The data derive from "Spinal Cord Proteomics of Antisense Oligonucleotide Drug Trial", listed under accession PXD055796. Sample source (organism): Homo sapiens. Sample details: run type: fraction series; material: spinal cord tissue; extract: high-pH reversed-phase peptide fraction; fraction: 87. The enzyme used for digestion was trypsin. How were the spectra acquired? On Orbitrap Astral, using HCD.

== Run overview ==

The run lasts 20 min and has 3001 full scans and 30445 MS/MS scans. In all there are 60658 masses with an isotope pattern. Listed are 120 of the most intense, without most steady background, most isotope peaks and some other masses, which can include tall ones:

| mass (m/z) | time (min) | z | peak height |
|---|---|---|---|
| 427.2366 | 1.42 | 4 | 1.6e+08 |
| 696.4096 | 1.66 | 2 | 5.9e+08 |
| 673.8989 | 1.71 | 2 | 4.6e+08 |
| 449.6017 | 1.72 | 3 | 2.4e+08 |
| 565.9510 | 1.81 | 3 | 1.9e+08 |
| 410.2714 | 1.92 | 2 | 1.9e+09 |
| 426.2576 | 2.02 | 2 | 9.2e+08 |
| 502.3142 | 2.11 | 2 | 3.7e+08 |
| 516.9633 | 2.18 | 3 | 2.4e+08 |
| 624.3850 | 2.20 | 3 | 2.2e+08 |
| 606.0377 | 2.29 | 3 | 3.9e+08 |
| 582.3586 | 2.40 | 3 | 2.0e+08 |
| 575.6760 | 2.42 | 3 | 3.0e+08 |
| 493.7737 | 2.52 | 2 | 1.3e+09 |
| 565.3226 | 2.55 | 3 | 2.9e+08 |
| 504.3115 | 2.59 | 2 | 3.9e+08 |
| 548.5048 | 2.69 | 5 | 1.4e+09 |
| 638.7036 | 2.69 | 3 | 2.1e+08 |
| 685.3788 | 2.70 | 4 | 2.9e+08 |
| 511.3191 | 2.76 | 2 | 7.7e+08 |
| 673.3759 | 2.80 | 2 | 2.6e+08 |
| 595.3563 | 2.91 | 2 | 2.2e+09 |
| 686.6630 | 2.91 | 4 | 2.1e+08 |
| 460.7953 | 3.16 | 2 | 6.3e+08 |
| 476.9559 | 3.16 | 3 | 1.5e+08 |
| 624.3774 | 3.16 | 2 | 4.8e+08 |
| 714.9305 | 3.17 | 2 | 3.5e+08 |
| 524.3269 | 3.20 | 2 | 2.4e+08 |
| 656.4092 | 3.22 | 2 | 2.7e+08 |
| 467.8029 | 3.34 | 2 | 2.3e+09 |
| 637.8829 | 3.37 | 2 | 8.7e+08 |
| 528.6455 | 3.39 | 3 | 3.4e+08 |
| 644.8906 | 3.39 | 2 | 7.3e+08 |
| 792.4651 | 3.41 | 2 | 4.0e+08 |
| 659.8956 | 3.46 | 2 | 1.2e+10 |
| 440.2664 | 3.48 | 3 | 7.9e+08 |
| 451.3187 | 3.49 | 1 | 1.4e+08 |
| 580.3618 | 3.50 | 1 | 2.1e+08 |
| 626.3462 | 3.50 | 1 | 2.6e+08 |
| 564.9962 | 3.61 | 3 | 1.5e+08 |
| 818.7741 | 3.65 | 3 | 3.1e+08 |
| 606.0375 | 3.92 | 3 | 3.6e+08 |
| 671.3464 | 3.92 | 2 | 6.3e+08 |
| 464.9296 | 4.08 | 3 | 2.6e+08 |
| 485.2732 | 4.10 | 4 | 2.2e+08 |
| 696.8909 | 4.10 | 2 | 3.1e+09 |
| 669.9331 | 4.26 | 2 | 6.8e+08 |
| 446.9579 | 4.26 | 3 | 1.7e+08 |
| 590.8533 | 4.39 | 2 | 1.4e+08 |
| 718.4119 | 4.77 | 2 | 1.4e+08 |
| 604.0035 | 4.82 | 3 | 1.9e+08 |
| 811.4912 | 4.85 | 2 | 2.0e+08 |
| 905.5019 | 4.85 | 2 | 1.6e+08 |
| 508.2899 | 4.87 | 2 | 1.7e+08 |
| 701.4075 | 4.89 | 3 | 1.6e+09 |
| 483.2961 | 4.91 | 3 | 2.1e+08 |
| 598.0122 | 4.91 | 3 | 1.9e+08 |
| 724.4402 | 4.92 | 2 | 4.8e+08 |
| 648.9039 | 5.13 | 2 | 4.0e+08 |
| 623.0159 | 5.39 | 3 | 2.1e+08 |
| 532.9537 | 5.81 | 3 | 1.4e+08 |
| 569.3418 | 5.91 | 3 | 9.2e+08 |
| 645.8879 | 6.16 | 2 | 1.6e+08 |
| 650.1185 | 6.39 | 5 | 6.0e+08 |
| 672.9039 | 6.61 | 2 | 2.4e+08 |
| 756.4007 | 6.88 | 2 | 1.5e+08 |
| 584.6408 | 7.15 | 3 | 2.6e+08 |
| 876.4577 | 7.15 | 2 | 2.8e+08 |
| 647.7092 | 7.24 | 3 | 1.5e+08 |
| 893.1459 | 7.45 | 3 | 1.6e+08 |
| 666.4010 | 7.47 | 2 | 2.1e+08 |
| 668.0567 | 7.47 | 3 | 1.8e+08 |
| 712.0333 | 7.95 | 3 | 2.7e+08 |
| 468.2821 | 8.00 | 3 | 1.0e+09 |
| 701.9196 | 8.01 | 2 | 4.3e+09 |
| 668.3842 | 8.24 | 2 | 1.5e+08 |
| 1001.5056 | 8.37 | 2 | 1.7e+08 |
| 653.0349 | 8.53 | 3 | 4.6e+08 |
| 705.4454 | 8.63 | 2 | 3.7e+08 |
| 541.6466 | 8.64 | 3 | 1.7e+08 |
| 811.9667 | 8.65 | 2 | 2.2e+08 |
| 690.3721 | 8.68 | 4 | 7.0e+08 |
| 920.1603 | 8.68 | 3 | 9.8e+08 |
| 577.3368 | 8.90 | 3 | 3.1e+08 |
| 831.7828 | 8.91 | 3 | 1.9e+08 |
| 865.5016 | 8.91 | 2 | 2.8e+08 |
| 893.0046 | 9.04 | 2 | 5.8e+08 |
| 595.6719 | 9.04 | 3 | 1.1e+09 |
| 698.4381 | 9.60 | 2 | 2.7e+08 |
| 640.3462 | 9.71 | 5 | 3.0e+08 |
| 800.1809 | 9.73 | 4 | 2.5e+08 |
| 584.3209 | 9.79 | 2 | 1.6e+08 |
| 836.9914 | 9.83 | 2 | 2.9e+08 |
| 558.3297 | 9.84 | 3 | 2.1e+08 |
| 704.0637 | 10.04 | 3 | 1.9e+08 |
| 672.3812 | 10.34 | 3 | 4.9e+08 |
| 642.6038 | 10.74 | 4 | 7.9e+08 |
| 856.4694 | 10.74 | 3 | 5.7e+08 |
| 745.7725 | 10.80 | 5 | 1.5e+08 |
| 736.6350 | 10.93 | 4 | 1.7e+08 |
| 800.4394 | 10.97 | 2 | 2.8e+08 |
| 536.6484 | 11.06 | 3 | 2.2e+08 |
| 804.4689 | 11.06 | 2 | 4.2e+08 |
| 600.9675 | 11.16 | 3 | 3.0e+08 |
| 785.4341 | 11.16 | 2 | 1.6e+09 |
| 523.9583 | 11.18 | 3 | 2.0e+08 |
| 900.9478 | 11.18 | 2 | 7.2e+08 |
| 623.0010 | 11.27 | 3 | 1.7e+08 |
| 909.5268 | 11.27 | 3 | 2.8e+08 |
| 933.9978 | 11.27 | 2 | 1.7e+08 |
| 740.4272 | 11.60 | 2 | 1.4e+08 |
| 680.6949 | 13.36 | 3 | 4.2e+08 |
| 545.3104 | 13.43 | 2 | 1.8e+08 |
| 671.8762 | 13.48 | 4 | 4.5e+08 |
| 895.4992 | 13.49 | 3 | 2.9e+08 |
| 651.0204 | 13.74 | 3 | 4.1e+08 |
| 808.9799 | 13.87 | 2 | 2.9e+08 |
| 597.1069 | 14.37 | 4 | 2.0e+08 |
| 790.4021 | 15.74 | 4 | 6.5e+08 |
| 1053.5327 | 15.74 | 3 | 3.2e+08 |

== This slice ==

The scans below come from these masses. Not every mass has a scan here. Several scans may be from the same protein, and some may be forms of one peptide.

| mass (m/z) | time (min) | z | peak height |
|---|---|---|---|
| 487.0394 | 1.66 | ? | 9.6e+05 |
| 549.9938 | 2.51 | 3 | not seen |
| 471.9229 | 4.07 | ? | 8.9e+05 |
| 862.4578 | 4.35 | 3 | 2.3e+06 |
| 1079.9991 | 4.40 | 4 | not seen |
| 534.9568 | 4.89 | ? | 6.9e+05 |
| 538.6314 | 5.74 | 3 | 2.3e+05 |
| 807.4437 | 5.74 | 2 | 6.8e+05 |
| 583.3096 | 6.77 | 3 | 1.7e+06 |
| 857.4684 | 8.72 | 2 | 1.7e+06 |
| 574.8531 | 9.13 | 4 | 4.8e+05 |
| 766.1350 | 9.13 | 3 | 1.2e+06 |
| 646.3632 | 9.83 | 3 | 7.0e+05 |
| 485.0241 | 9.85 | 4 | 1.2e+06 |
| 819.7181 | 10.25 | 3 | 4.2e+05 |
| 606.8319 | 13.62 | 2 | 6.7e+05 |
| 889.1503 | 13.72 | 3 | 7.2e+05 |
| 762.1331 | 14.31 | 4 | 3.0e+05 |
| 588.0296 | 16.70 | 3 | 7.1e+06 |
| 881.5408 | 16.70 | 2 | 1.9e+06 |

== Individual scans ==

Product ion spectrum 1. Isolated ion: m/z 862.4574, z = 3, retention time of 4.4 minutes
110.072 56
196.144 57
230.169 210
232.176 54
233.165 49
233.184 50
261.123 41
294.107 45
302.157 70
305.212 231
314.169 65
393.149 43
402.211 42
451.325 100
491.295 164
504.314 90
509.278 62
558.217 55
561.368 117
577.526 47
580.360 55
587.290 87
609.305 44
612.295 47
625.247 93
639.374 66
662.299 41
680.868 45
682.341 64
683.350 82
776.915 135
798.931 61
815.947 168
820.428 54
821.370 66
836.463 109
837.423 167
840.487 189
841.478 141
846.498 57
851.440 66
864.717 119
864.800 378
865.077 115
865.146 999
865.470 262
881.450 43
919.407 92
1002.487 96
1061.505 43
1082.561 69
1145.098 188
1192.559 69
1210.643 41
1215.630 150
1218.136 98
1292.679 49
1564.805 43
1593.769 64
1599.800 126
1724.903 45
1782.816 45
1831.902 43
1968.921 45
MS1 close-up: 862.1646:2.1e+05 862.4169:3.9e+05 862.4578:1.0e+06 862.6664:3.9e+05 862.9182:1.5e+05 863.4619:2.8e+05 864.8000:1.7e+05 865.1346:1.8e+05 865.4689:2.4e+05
Best candidate: [+304.2071]-AQLREATTQTPWSC[+57.0215]AEK[+304.2071] 25%
From: KN motif and ankyrin repeat domain-containing protein 3 (KANK3, Q6NY19), if the peptide is right
Fragment assignments: {"451.325": "y1", "580.360": "y2", "504.314": "b2", "881.450": "y5-17", "305.212": "intact tag"}

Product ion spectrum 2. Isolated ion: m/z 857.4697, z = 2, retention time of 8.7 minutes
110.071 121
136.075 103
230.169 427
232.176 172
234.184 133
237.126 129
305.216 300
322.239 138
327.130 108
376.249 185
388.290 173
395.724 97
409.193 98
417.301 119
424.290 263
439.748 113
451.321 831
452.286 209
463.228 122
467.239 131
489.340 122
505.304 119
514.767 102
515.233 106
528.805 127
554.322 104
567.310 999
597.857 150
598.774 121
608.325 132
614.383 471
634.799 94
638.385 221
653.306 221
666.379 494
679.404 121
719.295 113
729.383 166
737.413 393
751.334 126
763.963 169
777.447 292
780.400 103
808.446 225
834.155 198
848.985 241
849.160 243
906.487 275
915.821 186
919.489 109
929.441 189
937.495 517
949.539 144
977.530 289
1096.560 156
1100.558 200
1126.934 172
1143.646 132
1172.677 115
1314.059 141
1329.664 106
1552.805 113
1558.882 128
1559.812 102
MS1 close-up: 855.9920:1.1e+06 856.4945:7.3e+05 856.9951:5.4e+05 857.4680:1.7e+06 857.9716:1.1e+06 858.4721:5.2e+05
Best candidate: [+304.2071]-FDVAAEYYK[+304.2071] 99%
From: G-protein-signaling modulator 1 (GPSM1, Q86YR5)
Fragment assignments: {"451.321": "y1", "614.383": "y2", "777.447": "y3", "906.487": "y4", "977.530": "y5", "452.286": "b1", "567.310": "b2", "666.379": "b3", "737.413": "b4", "808.446": "b5", "937.495": "b6", "1100.558": "b7", "919.489": "b6-18", "424.290": "a1", "638.385": "a3", "136.075": "Y immonium", "305.216": "intact tag"}

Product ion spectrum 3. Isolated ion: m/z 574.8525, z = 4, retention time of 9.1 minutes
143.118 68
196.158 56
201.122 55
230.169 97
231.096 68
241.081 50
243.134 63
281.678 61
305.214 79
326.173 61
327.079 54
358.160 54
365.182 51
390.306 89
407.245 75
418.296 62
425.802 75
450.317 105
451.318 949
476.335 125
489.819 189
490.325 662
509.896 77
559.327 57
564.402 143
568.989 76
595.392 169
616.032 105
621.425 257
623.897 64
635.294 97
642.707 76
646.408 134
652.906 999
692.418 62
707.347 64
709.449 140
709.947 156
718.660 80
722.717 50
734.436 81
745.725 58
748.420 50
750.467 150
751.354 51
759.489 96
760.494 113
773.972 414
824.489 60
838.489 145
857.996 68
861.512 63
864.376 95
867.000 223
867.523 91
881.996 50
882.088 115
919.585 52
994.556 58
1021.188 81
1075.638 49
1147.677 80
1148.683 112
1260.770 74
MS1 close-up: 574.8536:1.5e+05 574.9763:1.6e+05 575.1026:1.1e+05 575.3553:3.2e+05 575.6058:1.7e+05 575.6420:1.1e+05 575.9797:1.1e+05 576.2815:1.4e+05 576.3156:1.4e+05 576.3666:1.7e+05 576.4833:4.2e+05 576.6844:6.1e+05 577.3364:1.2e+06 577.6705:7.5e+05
Best candidate: [+304.2071]-IK[+304.2071]EPIDIEEGIK[+304.2071] 99%
From: Succinate--CoA ligase [ADP-forming] subunit beta, mitochondrial (SUCLA2, Q9P2R7)
Fragment assignments: {"451.318": "y1", "564.402": "y2", "621.425": "y3", "750.467": "y4", "418.296": "b1", "425.802": "b2^2+", "490.325": "b3^2+", "595.392": "b5^2+", "652.906": "b6^2+", "709.449": "b7^2+", "773.972": "b8^2+", "838.489": "b9^2+", "867.000": "b10^2+", "857.996": "b10-18^2+", "390.306": "a1", "243.134": "int. IE", "326.173": "int. PID", "358.160": "int. DIE", "305.214": "intact tag", "709.947": "b7^2+ iso1"}

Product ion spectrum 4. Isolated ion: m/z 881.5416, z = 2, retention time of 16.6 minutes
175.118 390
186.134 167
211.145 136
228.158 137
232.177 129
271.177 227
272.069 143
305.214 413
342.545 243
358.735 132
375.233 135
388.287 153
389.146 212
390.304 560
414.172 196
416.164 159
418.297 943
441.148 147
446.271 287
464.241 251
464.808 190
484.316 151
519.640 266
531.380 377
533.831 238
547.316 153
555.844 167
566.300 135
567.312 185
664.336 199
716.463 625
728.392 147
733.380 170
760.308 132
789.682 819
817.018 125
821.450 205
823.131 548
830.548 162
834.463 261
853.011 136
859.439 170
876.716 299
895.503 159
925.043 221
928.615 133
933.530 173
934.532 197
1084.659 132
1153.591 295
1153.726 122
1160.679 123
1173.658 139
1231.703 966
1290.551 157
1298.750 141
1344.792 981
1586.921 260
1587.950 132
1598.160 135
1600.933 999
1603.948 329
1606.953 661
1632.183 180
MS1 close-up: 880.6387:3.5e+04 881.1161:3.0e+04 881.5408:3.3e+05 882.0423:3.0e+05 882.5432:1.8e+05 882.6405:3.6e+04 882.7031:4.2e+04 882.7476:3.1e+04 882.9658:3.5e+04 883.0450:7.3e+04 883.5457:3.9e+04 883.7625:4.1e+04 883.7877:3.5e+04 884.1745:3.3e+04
Best candidate: [+304.2071]-LIGQIVSSITASLR 99%
From: Tubulin alpha-1A chain (TUBA1A, Q71U36) (or a close relative)
Fragment assignments: {"175.118": "y1", "375.233": "y3", "446.271": "y4", "547.316": "y5", "834.463": "y8", "933.530": "y9", "1231.703": "y12", "1344.792": "y13", "418.297": "b1", "531.380": "b2", "716.463": "b4", "928.615": "b6", "1587.950": "b13", "271.177": "y2-17", "1084.659": "b8-18", "390.304": "a1", "305.214": "intact tag", "934.532": "y9 iso1"}

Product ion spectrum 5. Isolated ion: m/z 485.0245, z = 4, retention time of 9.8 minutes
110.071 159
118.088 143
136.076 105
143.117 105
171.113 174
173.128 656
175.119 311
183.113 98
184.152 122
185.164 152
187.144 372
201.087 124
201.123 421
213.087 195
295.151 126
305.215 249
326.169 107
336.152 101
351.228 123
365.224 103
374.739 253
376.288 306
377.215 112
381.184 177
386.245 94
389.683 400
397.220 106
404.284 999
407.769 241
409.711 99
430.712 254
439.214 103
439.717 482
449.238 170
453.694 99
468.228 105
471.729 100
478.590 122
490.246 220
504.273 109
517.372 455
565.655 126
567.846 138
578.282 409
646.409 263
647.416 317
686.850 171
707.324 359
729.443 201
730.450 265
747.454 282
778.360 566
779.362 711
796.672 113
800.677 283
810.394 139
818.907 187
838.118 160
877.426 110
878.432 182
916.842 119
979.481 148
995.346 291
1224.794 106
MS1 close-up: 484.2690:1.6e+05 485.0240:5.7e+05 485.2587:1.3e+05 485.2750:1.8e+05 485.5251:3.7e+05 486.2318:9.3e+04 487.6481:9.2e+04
Best candidate: [+304.2071]-VLETLVTVAEEHHR 99%
From: HEAT repeat-containing protein 5A (HEATR5A, Q86XA9)
Fragment assignments: {"175.119": "y1", "449.238": "y3", "578.282": "y4", "707.324": "y5", "778.360": "y6", "389.683": "y6^2+", "877.426": "y7", "439.214": "y7^2+", "404.284": "b1", "517.372": "b2", "646.409": "b3", "747.454": "b4", "295.151": "y2-17", "729.443": "b4-18", "376.288": "a1", "110.071": "H immonium", "305.215": "intact tag"}

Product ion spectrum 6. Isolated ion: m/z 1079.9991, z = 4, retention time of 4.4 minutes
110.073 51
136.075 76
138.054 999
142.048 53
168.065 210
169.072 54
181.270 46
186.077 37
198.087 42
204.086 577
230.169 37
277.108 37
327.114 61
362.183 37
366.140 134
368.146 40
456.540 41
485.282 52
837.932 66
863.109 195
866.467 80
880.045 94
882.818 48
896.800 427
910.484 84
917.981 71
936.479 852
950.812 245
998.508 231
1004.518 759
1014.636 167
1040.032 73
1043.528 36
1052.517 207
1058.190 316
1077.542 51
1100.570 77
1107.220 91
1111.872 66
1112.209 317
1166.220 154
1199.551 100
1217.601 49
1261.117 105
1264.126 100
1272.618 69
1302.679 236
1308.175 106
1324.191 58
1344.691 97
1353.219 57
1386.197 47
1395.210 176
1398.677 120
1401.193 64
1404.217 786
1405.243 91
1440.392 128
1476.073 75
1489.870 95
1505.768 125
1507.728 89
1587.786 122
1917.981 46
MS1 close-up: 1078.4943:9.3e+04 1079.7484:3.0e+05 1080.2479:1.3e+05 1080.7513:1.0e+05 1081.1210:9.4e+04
Best candidate: no reliable match

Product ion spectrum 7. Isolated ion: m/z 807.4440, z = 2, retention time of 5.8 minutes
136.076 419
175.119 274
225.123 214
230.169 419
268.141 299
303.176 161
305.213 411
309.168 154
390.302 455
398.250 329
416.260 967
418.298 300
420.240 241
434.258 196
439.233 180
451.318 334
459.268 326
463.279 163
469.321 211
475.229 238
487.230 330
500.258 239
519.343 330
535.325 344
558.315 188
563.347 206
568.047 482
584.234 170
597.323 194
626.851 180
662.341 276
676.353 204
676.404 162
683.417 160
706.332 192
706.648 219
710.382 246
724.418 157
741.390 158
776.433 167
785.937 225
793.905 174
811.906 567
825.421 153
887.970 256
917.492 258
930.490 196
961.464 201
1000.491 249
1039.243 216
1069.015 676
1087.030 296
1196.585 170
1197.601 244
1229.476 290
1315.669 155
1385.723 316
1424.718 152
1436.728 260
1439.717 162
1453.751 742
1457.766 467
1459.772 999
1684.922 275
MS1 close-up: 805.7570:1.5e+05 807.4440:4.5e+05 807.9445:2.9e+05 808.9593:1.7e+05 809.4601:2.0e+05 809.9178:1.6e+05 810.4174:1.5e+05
Best candidate: [+304.2071]-ITYISNSDLQR 98%
From: Toll-like receptor 2 (TLR2, O60603)
Fragment assignments: {"175.119": "y1", "303.176": "y2", "416.260": "y3", "1196.585": "y10", "418.298": "b1", "519.343": "b2", "398.250": "y3-18", "390.302": "a1", "136.076": "Y immonium", "305.213": "intact tag"}

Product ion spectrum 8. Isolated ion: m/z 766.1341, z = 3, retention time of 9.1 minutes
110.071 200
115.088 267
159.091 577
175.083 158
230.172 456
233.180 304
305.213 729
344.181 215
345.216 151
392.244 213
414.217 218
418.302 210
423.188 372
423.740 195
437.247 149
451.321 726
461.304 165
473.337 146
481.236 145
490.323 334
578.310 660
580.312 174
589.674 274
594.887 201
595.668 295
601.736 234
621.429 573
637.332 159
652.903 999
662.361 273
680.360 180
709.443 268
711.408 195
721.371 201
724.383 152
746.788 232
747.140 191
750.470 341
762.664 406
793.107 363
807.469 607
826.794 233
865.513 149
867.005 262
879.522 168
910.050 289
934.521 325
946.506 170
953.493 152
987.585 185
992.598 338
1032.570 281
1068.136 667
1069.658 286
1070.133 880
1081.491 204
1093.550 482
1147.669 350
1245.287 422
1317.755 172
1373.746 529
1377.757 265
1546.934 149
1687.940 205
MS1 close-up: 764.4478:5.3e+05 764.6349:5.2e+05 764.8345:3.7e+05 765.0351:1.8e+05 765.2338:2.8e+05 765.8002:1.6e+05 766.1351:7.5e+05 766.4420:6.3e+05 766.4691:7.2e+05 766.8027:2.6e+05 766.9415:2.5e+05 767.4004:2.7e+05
The same neutral mass as scan 3, at another charge and at about the same time. The peaks in common include scan 3's b1, b3^2+, b6^2+, b7^2+, b10^2+, y1, y3 and y4.
Best candidate: [+304.2071]-IK[+304.2071]EPIDIEEGIK[+304.2071] 99%
From: Succinate--CoA ligase [ADP-forming] subunit beta, mitochondrial (SUCLA2, Q9P2R7)
Fragment assignments: {"451.321": "y1", "621.429": "y3", "750.470": "y4", "879.522": "y5", "992.598": "y6", "1317.755": "y9", "418.302": "b1", "490.323": "b3^2+", "652.903": "b6^2+", "709.443": "b7^2+", "1546.934": "b8", "867.005": "b10^2+", "305.213": "intact tag"}

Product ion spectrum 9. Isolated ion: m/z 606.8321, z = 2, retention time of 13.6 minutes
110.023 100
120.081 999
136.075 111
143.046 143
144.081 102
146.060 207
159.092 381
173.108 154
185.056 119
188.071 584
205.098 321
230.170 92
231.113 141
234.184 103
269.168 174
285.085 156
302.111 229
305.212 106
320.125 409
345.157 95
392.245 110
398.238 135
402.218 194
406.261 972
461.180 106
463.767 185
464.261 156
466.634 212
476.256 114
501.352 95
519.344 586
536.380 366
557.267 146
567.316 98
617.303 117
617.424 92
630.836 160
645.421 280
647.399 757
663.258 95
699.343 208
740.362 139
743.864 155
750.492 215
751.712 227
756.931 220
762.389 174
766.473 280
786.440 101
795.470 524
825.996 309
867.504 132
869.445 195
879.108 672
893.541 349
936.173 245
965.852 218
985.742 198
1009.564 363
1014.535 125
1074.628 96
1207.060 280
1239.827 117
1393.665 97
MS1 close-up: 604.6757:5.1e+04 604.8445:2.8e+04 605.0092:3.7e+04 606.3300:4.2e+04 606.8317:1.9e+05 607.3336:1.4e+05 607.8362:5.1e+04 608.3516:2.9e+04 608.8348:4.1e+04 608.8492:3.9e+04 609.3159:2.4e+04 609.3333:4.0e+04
Best candidate: [+304.2071]-TIQFVDW 90%
From: Tubulin alpha-1A chain (TUBA1A, Q71U36) (or a close relative)
Fragment assignments: {"205.098": "y1", "320.125": "y2", "406.261": "b1", "519.344": "b2", "647.399": "b3", "893.541": "b5", "302.111": "y2-18", "120.081": "F immonium", "159.092": "W immonium", "305.212": "intact tag"}

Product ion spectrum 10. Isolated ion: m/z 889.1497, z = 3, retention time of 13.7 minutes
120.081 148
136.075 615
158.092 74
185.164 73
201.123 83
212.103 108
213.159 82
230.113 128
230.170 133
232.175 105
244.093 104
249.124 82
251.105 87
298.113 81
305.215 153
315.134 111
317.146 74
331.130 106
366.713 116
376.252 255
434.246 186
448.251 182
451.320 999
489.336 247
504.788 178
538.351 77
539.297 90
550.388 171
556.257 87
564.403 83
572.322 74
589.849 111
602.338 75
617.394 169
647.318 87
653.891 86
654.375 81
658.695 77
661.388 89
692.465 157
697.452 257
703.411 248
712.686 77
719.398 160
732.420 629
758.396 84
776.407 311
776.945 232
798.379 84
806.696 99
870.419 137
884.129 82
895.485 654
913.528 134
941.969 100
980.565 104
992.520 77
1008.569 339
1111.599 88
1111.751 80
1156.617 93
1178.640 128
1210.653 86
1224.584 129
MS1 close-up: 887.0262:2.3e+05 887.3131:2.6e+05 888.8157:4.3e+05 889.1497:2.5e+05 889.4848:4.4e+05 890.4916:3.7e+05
Best candidate: [+304.2071]-AIQDYLSTQLAQDSEFVK[+304.2071] at M+1 99%
From: Phosphatidylinositol 3,4,5-trisphosphate 5-phosphatase 1 (INPP5D, Q92835)
Fragment assignments: {"451.320": "y1", "550.388": "y2", "697.452": "y3", "913.528": "y5", "1156.617": "y7", "376.252": "b1", "489.336": "b2", "617.394": "b3", "732.420": "b4", "895.485": "b5", "1008.569": "b6", "1178.640": "b8-18", "201.123": "int. LS", "212.103": "int. TQ-18", "230.113": "int. TQ", "244.093": "int. QD", "317.146": "int. STQ", "120.081": "F immonium", "136.075": "Y immonium", "305.215": "intact tag"}

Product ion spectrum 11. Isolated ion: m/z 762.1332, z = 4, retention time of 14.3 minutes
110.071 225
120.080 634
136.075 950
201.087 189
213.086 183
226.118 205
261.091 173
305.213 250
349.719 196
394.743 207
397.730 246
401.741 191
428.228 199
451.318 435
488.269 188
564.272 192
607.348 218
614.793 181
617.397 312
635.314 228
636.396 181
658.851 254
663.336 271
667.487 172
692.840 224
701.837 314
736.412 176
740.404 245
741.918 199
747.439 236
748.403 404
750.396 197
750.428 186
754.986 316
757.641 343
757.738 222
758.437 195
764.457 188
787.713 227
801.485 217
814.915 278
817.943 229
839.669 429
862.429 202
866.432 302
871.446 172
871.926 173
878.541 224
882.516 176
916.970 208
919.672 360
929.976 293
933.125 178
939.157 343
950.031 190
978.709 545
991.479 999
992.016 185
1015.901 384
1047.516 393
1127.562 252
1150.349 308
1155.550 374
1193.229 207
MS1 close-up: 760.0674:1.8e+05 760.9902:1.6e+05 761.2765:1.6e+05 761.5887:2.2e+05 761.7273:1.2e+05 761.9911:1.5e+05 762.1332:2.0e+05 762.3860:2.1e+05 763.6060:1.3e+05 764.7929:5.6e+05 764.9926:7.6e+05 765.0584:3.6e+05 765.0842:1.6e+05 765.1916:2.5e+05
Best candidate: [+304.2071]-IAQPSMTASPQTEEFFDLIASSQSR 60%
From: G-protein-signaling modulator 1 (GPSM1, Q86YR5), if the peptide is right
Fragment assignments: {"564.272": "y5", "635.314": "y6", "748.403": "y7", "617.397": "b3", "801.485": "b5", "757.641": "prec-18^4+", "120.080": "F immonium"}

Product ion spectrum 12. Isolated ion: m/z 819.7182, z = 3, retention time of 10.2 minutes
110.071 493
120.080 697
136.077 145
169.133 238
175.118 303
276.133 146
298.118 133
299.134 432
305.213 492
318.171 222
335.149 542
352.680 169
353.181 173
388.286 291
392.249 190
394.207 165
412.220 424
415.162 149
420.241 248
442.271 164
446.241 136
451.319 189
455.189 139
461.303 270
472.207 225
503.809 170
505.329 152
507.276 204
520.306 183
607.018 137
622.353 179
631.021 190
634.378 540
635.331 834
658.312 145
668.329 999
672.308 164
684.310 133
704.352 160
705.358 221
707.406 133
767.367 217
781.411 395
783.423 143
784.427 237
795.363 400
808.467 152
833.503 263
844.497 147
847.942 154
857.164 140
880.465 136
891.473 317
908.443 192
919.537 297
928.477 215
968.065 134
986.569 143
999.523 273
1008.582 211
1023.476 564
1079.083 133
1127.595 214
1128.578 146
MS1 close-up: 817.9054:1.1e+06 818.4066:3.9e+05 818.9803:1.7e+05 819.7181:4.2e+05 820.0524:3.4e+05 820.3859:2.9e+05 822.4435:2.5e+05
Best candidate: [+304.2071]-DSQC[+57.0215]IDC[+57.0215]FQAFLPVHC[+57.0215]R 99%
From: GPI alpha-1,4-mannosyltransferase I, stabilizing subunit (PIGX, Q8TBF5)
Fragment assignments: {"175.118": "y1", "335.149": "y2", "472.207": "y3", "668.329": "y5", "781.411": "y6", "928.477": "y7", "999.523": "y8", "1127.595": "y9", "420.241": "b1", "507.276": "b2", "635.331": "b3", "795.363": "b4", "908.443": "b5", "1023.476": "b6", "455.189": "y3-17", "392.249": "a1", "767.367": "a4", "276.133": "int. FQ", "110.071": "H immonium", "120.080": "F immonium", "305.213": "intact tag"}

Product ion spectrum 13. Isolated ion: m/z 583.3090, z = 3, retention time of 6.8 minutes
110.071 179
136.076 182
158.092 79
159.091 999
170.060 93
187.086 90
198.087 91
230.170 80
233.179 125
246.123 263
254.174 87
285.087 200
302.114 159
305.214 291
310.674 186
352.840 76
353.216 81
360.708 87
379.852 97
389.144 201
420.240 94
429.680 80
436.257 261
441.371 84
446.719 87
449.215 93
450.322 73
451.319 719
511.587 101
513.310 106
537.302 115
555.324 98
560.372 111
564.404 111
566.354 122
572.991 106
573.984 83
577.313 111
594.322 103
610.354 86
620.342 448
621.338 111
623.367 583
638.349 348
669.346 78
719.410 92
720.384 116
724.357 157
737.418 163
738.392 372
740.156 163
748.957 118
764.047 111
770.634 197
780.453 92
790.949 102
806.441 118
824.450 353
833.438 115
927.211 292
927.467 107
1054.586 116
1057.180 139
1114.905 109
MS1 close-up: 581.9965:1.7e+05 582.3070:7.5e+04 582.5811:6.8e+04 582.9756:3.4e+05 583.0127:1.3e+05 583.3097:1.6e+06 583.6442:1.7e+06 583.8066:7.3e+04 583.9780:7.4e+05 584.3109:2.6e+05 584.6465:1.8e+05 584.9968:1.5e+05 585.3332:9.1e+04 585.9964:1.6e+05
Best candidate: none found

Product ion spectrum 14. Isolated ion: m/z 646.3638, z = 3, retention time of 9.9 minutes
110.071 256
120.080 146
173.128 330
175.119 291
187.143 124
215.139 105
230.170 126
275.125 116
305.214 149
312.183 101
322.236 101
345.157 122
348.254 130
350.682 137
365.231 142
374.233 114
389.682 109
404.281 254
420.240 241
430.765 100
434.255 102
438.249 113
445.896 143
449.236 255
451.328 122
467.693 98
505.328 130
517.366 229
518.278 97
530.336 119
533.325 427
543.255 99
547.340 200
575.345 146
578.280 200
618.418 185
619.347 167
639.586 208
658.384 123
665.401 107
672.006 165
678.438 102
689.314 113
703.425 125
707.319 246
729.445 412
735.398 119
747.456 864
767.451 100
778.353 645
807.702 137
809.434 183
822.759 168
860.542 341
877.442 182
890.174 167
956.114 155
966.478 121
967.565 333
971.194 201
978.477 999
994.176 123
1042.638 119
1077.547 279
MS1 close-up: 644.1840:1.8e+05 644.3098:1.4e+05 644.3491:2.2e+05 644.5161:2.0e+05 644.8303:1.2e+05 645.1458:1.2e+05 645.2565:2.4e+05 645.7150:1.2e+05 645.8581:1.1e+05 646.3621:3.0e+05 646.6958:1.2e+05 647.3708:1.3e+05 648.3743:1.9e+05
Same neutral mass as scan 5, in a different charge state and at about the same time. Shared peaks include that scan's b2, b4, y1, y3, y4, y5, y6 and y6^2+.
Best candidate: [+304.2071]-VLETLVTVAEEHHR 99%
From: HEAT repeat-containing protein 5A (HEATR5A, Q86XA9)
Fragment assignments: {"175.119": "y1", "312.183": "y2", "449.236": "y3", "578.280": "y4", "707.319": "y5", "778.353": "y6", "389.682": "y6^2+", "978.477": "y8", "1077.547": "y9", "404.281": "b1", "517.366": "b2", "747.456": "b4", "860.542": "b5", "689.314": "y5-18", "345.157": "y5-18^2+", "729.445": "b4-18", "1042.638": "b7-18", "618.418": "a3", "187.143": "int. TL-28", "215.139": "int. TL", "275.125": "int. HH", "110.071": "H immonium", "305.214": "intact tag"}

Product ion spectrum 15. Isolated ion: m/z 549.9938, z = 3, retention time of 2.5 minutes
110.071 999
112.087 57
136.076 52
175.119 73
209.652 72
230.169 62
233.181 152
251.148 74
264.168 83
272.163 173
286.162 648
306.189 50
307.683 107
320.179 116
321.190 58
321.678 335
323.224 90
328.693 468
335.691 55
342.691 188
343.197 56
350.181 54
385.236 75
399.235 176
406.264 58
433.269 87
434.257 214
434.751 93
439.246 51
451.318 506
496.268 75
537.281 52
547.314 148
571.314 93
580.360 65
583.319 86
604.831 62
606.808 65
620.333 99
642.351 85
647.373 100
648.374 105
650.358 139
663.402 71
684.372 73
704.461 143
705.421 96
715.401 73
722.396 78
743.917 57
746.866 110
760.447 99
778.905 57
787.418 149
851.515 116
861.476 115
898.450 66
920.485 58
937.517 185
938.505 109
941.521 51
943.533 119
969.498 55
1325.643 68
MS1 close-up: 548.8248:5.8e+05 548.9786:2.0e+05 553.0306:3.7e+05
Best candidate: [+304.2071]-QNHLASLEK[+304.2071] 99%
From: Toll-like receptor 2 (TLR2, O60603)
Fragment assignments: {"451.318": "y1", "580.360": "y2", "851.515": "y5", "433.269": "b1", "547.314": "b2", "684.372": "b3", "342.691": "b3^2+", "399.235": "b4^2+", "434.751": "b5^2+", "937.517": "b6-18", "938.505": "b6-17", "110.071": "H immonium"}

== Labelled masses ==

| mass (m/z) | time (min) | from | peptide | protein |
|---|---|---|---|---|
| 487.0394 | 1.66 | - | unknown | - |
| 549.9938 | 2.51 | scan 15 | [+304.2071]-QNHLASLEK[+304.2071] | TLR2 |
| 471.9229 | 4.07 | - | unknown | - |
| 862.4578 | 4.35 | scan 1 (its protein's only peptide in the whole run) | [+304.2071]-AQLREATTQTPWSC[+57.0215]AEK[+304.2071] (only a guess) | KANK3, if the peptide is right (rests on one peptide) |
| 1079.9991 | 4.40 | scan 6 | unknown | - |
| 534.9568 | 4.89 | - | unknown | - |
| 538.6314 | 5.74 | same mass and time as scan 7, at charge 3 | [+304.2071]-ITYISNSDLQR | TLR2 |
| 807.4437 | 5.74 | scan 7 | [+304.2071]-ITYISNSDLQR | TLR2 |
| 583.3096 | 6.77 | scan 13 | unknown | - |
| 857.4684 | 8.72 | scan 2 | [+304.2071]-FDVAAEYYK[+304.2071] | GPSM1 |
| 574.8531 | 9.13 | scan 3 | [+304.2071]-IK[+304.2071]EPIDIEEGIK[+304.2071] | SUCLA2 |
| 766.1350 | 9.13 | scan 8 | [+304.2071]-IK[+304.2071]EPIDIEEGIK[+304.2071] | SUCLA2 |
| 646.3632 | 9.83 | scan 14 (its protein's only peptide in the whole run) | [+304.2071]-VLETLVTVAEEHHR | HEATR5A (rests on one peptide) |
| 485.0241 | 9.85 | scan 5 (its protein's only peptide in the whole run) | [+304.2071]-VLETLVTVAEEHHR | HEATR5A (rests on one peptide) |
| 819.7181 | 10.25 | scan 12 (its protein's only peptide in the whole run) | [+304.2071]-DSQC[+57.0215]IDC[+57.0215]FQAFLPVHC[+57.0215]R | PIGX (rests on one peptide) |
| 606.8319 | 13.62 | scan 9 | [+304.2071]-TIQFVDW | TUBA1A (or a close relative) |
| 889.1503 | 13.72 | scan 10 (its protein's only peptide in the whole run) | [+304.2071]-AIQDYLSTQLAQDSEFVK[+304.2071] at M+1 | INPP5D (rests on one peptide) |
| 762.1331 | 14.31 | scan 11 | [+304.2071]-IAQPSMTASPQTEEFFDLIASSQSR (uncertain) | GPSM1, if the peptide is right |
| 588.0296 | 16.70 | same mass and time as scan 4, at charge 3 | [+304.2071]-LIGQIVSSITASLR | TUBA1A (or a close relative) |
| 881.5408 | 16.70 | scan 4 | [+304.2071]-LIGQIVSSITASLR | TUBA1A (or a close relative) |

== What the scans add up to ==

- Scans 4 and 9: 2 peptides of Tubulin alpha-1A chain (TUBA1A, Q71U36). These scans cover residues 230-243 and 340-346 of its 451 residues. Each could also come from a close relative.
- Scans 7 and 15: 2 peptides of Toll-like receptor 2 (TLR2, O60603). These scans cover residues 64-74 and 396-404 of its 784 residues.